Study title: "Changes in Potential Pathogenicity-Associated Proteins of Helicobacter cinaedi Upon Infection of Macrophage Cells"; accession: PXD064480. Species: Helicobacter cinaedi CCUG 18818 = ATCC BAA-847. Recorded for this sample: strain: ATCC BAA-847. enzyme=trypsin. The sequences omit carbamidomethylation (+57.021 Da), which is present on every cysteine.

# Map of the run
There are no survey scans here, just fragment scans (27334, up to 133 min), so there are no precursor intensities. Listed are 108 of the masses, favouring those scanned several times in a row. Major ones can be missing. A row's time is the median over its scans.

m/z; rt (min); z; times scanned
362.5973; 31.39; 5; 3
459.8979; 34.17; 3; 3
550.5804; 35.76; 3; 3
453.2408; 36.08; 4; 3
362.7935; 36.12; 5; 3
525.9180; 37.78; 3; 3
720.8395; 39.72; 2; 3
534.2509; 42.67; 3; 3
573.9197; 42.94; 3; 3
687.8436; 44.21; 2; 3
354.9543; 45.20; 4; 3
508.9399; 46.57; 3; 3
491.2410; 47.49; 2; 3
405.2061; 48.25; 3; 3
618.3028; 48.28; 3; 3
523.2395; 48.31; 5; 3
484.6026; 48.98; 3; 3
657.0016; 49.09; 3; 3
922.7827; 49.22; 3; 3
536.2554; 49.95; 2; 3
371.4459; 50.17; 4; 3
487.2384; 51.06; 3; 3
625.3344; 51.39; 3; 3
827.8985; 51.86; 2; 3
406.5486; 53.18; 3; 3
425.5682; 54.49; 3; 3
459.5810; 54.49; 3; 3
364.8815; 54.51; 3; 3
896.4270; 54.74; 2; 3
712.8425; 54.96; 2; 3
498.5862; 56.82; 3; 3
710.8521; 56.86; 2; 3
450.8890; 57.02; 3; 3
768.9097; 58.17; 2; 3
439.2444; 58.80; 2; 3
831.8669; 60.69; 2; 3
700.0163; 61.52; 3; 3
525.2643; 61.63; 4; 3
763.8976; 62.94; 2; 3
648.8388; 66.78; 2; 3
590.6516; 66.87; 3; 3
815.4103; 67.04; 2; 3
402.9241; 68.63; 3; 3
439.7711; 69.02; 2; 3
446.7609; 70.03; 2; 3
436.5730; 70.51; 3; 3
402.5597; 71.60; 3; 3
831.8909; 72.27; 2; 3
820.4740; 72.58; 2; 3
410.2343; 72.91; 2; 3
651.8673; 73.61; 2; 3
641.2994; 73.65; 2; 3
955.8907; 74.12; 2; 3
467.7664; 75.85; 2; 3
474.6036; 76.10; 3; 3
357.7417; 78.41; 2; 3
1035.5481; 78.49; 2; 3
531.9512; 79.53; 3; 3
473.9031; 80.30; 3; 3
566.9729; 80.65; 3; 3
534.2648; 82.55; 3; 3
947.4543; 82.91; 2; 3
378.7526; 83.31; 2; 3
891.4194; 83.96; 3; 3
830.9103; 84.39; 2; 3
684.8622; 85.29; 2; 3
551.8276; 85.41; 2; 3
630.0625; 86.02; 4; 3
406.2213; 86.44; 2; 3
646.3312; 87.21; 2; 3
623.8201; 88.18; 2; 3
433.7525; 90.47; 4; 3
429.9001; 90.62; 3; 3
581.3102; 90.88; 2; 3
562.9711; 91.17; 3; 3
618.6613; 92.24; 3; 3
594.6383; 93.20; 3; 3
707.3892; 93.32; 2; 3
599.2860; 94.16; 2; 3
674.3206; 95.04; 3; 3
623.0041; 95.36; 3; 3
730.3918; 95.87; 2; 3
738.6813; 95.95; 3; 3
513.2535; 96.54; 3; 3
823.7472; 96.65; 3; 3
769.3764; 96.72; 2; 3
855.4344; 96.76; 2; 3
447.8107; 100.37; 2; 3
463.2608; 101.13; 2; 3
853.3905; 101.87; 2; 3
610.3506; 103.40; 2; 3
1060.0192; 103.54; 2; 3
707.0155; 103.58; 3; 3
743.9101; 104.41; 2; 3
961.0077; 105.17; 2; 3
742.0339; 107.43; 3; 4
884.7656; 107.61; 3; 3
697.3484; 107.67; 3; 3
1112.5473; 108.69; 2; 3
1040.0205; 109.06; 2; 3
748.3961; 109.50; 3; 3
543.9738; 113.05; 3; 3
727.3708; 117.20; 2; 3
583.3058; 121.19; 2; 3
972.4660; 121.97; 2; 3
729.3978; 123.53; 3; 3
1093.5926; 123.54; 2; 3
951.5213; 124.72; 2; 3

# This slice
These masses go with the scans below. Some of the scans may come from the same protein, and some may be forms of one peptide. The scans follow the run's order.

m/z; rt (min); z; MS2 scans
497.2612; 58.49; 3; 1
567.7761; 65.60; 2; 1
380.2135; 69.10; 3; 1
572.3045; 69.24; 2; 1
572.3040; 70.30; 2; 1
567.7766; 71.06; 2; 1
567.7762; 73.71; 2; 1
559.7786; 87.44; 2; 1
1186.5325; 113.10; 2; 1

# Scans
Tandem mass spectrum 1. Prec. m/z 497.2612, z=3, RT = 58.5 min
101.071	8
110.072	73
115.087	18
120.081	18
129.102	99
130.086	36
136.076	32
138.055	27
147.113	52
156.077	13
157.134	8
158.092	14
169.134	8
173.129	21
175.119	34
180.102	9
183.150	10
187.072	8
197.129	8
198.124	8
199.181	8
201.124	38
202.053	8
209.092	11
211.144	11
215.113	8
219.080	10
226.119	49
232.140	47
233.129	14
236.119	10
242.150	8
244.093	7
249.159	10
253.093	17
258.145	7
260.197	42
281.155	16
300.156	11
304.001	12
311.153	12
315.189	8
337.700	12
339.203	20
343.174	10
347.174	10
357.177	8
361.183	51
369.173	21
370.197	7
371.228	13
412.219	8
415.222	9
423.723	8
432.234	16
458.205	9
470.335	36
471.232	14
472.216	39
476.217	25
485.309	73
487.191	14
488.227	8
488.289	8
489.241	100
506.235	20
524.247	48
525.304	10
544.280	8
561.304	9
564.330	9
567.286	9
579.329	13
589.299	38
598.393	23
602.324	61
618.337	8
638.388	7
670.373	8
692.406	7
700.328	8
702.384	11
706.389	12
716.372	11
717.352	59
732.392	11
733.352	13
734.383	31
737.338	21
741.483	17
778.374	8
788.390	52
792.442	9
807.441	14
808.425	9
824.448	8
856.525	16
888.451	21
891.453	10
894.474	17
Matched peaks:
175.12: y1 +R
232.14: y2 +G
361.18: y3 +E
489.24: y4 +Q
602.32: y5 +I
717.35: y6 +D
788.39: y7 +A
219.08: b2 +AM[+15.9949]
347.17: b3 +K
476.22: b4 +E
589.30: b5 +I
702.38: b6 +L
888.45: b8 +AD
158.09: y1-NH3
215.11: y2-NH3
343.17: y3-H2O
471.23: y4-H2O
472.22: y4-NH3
236.12: y4-H2O++
700.33: y6-NH3
412.22: b4-CH4SO
458.21: b4-H2O
525.30: b5-CH4SO
638.39: b6-CH4SO
824.45: b8-CH4SO
561.30: a5
300.16: LAD internal
357.18: DIQ internal
371.23: KEI internal
101.07: imm. Q
What it could be:
* AM[+15.9949]KEILADIQEGR 99%
Source protein: Ketol-acid reductoisomerase (NADP(+)) (ilvC, A0AAI8MPY0)
Probable co-eluting peptide: DKYKNEIIPQLK, 3+, precursor 496.95. Ions: y1 147.11, y2 260.20, y4 485.31, y5 598.39, b6 778.37, b7 891.45

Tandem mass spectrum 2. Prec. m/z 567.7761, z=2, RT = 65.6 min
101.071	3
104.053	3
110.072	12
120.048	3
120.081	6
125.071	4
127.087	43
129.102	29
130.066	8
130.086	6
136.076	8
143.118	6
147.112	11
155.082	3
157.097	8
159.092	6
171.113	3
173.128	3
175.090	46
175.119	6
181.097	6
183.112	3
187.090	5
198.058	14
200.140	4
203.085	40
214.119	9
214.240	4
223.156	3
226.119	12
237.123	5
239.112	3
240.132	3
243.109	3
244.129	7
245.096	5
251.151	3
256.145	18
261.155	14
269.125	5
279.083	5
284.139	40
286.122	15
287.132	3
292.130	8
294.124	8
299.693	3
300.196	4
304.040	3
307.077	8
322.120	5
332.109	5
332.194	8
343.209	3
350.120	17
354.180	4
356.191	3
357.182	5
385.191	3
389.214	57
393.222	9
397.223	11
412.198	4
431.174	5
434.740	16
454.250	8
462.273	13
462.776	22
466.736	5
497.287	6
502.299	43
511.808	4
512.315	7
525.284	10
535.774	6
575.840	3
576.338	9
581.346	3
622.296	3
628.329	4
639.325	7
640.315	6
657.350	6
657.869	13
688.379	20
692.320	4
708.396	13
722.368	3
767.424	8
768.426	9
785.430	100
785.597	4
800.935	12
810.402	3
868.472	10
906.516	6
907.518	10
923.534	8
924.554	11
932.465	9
Matched peaks:
147.11: y1 +K
261.16: y2 +N
332.19: y3 +A
389.21: y4 +G
502.30: y5 +I
688.38: y6 +W
785.43: y7 +P
393.22: y7++
932.47: y8 +M[+15.9949]
466.74: y8++
203.09: b2 +AM
350.12: b3 +M[+15.9949]
129.10: y1-H2O
130.09: y1-NH3
244.13: y2-NH3
868.47: y8-CH4SO
434.74: y8-CH4SO++
286.12: b3-CH4SO
332.11: b3-H2O
175.09: a2
535.77: p-CH4SO++
243.11: GAN internal
356.19: IGAN internal
397.22: PWI internal
431.17: M[+15.9949]PW internal
525.28: PWIGA internal
639.33: PWIGAN internal
104.05: imm. M
159.09: imm. W
What it could be:
* AMM[+15.9949]PWIGANK 99%
Source protein: Ketol-acid reductoisomerase (NADP(+)) (ilvC, A0AAI8MPY0)

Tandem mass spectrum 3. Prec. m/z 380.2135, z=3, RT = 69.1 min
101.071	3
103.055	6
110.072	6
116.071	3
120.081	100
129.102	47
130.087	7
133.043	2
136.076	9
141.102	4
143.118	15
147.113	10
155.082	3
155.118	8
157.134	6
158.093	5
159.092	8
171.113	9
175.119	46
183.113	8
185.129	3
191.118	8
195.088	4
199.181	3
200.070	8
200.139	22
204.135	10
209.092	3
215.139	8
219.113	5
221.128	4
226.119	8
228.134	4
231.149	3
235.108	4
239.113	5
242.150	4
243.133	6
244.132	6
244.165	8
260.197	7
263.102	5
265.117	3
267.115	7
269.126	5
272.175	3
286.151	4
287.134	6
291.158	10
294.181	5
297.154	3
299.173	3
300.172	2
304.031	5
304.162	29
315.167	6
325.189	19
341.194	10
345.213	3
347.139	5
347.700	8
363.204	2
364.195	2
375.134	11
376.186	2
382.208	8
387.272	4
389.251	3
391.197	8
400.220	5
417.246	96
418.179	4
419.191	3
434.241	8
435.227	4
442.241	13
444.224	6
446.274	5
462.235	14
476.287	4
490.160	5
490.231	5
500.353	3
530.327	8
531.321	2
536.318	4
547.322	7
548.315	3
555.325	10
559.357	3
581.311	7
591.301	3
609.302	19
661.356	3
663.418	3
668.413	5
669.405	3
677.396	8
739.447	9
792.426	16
Matched peaks:
175.12: y1 +R
304.16: y2 +E
417.25: y3 +L
530.33: y4 +I
677.40: y5 +F
792.43: y6 +D
219.11: b2 +FA
462.24: b4 +KD
609.30: b5 +F
158.09: y1-NH3
286.15: y2-H2O
287.13: y2-NH3
400.22: y3-NH3
444.22: b4-H2O
191.12: a2
434.24: a4
581.31: a5
200.14: AK internal
215.14: LE-CO internal
235.11: DF-CO internal
243.13: LE internal
244.13: KD internal
263.10: DF internal
315.17: AKD internal
376.19: DFI internal
391.20: KDF internal
120.08: imm. F
What it could be:
* FAKDFILER 99%
Source protein: Ketol-acid reductoisomerase (NADP(+)) (ilvC, A0AAI8MPY0)
Probable co-eluting peptide: NLAVALITHGK, 3+, precursor 379.56. Ions: y1 147.11, y2 204.14, b2 228.13, b3 299.17, y3 341.19, y4 442.24, y5 555.33, y6 668.41, y7 739.45

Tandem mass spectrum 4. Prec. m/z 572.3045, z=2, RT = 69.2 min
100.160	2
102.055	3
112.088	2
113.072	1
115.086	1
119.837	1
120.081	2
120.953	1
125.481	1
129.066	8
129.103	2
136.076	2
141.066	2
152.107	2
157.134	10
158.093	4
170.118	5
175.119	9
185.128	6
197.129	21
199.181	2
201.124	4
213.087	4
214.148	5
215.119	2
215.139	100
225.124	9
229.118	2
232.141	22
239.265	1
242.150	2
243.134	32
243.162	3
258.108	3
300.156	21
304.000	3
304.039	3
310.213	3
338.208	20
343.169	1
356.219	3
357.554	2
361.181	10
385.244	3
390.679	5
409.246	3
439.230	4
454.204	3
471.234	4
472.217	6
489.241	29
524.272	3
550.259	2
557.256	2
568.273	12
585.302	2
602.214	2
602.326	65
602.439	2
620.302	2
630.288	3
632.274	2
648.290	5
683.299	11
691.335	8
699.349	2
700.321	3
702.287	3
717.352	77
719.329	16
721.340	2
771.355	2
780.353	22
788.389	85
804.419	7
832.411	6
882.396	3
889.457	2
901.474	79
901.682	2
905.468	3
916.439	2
Relative to scan 1, the neutral mass is about 346.17 Da lighter. Recurring here: scan 1's y1, y2, y3, y4, y5, y6 and y7. Moved by the same mass: scan 1's b5 to 243.13 (b2 here), b6 to 356.22 (b3 here).
Matched peaks:
175.12: y1 +R
232.14: y2 +G
361.18: y3 +E
489.24: y4 +Q
602.33: y5 +I
717.35: y6 +D
788.39: y7 +A
901.47: y8 +L
243.13: b2 +EI
356.22: b3 +L
158.09: y1-NH3
343.17: y3-H2O
471.23: y4-H2O
472.22: y4-NH3
585.30: y5-NH3
699.35: y6-H2O
700.32: y6-NH3
225.12: b2-H2O
338.21: b3-H2O
409.25: b4-H2O
524.27: b5-H2O
102.06: a1
215.14: a2
157.13: LA-CO internal
185.13: LA internal
201.12: DI-CO internal
229.12: DI internal
242.15: IQ internal
258.11: QE internal
300.16: LAD internal
112.09: imm. R-NH3
What it could be:
* EILADIQEGR 99%
Source protein: Ketol-acid reductoisomerase (NADP(+)) (ilvC, A0AAI8MPY0)

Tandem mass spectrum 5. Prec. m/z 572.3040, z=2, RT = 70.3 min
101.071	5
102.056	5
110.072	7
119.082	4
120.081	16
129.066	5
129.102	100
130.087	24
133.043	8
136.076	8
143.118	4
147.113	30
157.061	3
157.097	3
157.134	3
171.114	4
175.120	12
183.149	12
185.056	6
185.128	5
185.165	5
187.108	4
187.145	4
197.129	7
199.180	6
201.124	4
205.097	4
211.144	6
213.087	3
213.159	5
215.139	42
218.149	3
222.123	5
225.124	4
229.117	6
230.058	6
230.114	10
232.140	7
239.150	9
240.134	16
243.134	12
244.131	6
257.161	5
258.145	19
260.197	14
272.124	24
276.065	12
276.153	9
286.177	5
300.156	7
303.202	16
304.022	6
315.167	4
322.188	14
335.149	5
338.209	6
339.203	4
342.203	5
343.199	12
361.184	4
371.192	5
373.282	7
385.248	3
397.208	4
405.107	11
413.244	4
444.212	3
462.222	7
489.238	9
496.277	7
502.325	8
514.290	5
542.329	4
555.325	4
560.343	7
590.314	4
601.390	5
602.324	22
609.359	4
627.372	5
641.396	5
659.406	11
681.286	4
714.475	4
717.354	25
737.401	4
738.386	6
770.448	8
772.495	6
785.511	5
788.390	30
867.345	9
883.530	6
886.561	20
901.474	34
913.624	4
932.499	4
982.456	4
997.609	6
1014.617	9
Same precursor as scan 4. Shared peaks include that scan's y1, y2, y3, y4, y5, y6, y7 and y8.
Matched peaks:
175.12: y1 +R
232.14: y2 +G
361.18: y3 +E
489.24: y4 +Q
602.32: y5 +I
717.35: y6 +D
788.39: y7 +A
901.47: y8 +L
243.13: b2 +EI
225.12: b2-H2O
338.21: b3-H2O
102.06: a1
215.14: a2
300.16: LAD internal
371.19: IQE internal
101.07: imm. Q
What it could be:
* EILADIQEGR 99%
Source protein: Ketol-acid reductoisomerase (NADP(+)) (ilvC, A0AAI8MPY0)

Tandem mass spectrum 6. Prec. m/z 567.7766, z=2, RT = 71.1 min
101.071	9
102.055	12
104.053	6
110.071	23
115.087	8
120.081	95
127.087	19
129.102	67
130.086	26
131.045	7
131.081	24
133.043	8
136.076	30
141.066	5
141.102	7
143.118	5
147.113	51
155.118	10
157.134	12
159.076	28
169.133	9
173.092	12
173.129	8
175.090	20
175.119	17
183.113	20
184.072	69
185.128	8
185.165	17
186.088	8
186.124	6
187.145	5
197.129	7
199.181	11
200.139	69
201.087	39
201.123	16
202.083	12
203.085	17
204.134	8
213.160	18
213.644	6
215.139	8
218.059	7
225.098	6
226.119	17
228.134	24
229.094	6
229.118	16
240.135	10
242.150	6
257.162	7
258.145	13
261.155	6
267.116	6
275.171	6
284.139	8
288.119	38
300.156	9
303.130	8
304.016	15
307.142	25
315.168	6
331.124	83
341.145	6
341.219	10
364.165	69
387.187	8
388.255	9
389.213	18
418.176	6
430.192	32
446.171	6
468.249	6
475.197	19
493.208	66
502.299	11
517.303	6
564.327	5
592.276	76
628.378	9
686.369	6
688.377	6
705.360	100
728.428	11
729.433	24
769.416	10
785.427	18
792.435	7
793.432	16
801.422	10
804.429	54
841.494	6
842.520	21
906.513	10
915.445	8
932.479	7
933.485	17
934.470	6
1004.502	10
The same precursor as scan 2, but 5 min later. Recurring here: scan 2's b2, y1, y2, y4, y5, y6, y7 and y8.
Matched peaks:
147.11: y1 +K
261.16: y2 +N
389.21: y4 +GA
502.30: y5 +I
688.38: y6 +W
785.43: y7 +P
932.48: y8 +M[+15.9949]
203.09: b2 +AM
129.10: y1-H2O
130.09: y1-NH3
315.17: y3-NH3
915.45: y8-NH3
175.09: a2
104.05: imm. M
What it could be:
* AMM[+15.9949]PWIGANK 90%
Source protein: Ketol-acid reductoisomerase (NADP(+)) (ilvC, A0AAI8MPY0)

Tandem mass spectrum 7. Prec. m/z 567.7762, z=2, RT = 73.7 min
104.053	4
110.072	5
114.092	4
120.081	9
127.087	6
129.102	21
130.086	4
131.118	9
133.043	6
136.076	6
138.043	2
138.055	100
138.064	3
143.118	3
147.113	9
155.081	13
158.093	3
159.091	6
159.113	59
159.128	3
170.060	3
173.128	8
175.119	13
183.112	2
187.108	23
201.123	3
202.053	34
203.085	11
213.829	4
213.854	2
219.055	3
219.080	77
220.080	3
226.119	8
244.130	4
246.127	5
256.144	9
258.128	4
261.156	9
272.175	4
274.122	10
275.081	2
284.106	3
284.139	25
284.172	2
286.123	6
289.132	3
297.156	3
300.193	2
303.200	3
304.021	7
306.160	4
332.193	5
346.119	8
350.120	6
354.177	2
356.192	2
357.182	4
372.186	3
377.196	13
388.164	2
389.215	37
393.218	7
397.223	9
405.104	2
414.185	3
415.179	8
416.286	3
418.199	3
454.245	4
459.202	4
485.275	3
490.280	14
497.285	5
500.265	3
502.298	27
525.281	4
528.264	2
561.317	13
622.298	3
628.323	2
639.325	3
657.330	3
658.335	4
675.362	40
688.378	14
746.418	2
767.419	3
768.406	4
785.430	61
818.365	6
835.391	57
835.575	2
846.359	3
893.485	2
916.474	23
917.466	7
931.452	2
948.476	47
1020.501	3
Same precursor as scan 2, but 8 min later. A modification may sit on another residue here, which would move the fragments between the two sites. The peaks in common include scan 2's y1, y2, y3, y4, y5, y6, y7 and y7++.
Matched peaks:
147.11: y1 +K
261.16: y2 +N
332.19: y3 +A
389.22: y4 +G
502.30: y5 +I
688.38: y6 +W
785.43: y7 +P
393.22: y7++
916.47: y8 +M
219.08: b2 +AM[+15.9949]
350.12: b3 +M
129.10: y1-H2O
130.09: y1-NH3
244.13: y2-NH3
372.19: y4-NH3
485.28: y5-NH3
768.41: y7-NH3
155.08: b2-CH4SO
286.12: b3-CH4SO
356.19: IGAN internal
397.22: PWI internal
415.18: MPW internal
454.25: PWIG internal
525.28: PWIGA internal
528.26: MPWI internal
639.33: PWIGAN internal
104.05: imm. M
159.09: imm. W
What it could be:
* AM[+15.9949]MPWIGANK 99%
Source protein: Ketol-acid reductoisomerase (NADP(+)) (ilvC, A0AAI8MPY0)
Probable co-eluting peptide: SVLCNAIAMR, 2+, precursor 567.79. Ions: y1 175.12, b2 187.11, b3 300.19, y2 306.16, y3 377.20, y4 490.28, y5 561.32, y6 675.36, y7 835.39, y8 948.48

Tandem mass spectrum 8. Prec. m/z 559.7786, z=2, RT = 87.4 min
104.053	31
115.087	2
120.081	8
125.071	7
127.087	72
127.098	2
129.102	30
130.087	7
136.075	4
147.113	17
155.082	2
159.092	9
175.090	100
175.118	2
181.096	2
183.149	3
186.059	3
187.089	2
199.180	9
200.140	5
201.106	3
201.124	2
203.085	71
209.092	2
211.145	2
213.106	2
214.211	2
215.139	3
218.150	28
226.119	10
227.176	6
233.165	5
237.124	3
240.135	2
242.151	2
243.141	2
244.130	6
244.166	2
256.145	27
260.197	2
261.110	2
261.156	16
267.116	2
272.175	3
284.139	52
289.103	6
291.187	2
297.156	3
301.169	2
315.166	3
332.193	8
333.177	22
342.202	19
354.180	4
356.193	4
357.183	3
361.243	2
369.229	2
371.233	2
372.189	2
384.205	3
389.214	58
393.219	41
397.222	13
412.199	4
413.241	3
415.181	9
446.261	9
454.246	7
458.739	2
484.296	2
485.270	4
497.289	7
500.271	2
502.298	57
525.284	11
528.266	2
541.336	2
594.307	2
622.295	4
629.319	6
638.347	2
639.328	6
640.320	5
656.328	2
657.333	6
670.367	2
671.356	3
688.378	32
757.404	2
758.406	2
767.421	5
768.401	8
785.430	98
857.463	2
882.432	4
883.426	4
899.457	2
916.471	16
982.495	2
Relative to scan 2, this peptide measures about 16.00 Da lighter. Shared peaks include that scan's y1, y2, y3, y4, y5, y6, y7 and y7++. Moved by the same mass, divided by the ion's charge: that scan's y8 to 916.47, y8++ to 458.74.
Matched peaks:
147.11: y1 +K
261.16: y2 +N
332.19: y3 +A
389.21: y4 +G
502.30: y5 +I
688.38: y6 +W
785.43: y7 +P
393.22: y7++
916.47: y8 +M
458.74: y8++
203.09: b2 +AM
129.10: y1-H2O
130.09: y1-NH3
244.13: y2-NH3
315.17: y3-NH3
372.19: y4-NH3
485.27: y5-NH3
243.14: y5-NH3++
671.36: y6-NH3
768.40: y7-NH3
175.09: a2
242.15: IGA internal
256.15: PW-CO internal
284.14: PW internal
356.19: IGAN internal
397.22: PWI internal
415.18: MPW internal
454.25: PWIG internal
525.28: PWIGA internal
528.27: MPWI internal
639.33: PWIGAN internal
104.05: imm. M
159.09: imm. W
What it could be:
* AMMPWIGANK 99%
Source protein: Ketol-acid reductoisomerase (NADP(+)) (ilvC, A0AAI8MPY0)

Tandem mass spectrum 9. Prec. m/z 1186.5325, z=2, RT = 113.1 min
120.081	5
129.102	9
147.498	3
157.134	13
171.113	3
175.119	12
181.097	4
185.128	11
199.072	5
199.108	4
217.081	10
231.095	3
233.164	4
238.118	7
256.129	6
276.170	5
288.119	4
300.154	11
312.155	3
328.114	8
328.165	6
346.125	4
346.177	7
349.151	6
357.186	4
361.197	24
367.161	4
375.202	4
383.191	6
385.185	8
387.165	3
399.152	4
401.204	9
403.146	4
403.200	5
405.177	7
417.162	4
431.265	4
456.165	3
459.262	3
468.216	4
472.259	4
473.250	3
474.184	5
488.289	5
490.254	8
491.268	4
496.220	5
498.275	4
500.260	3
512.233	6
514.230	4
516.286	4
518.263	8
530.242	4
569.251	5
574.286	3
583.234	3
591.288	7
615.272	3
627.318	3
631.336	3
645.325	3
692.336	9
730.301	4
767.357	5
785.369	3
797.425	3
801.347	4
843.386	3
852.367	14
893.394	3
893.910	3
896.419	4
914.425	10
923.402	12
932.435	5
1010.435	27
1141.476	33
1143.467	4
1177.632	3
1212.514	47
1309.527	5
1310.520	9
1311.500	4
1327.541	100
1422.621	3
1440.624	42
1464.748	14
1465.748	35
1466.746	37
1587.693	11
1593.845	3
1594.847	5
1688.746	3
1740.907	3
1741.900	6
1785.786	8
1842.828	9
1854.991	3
Matched peaks: no ion series assigned
What it could be: no reliable match

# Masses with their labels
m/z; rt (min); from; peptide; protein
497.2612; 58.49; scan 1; AM[+15.9949]KEILADIQEGR; ilvC
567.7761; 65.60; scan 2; AMM[+15.9949]PWIGANK; ilvC
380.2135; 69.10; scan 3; FAKDFILER; ilvC
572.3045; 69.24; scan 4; EILADIQEGR; ilvC
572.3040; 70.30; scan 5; EILADIQEGR; ilvC
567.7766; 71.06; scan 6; AMM[+15.9949]PWIGANK; ilvC
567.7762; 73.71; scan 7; AM[+15.9949]MPWIGANK; ilvC
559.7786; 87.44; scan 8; AMMPWIGANK; ilvC
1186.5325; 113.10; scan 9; unknown; -

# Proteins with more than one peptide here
- Scans 1, 2, 3, 4, 5, 6, 7 and 8: 4 peptides of Ketol-acid reductoisomerase (NADP(+)) (ilvC, A0AAI8MPY0). These scans cover residues 276-297 and 325-334 of its 341 residues.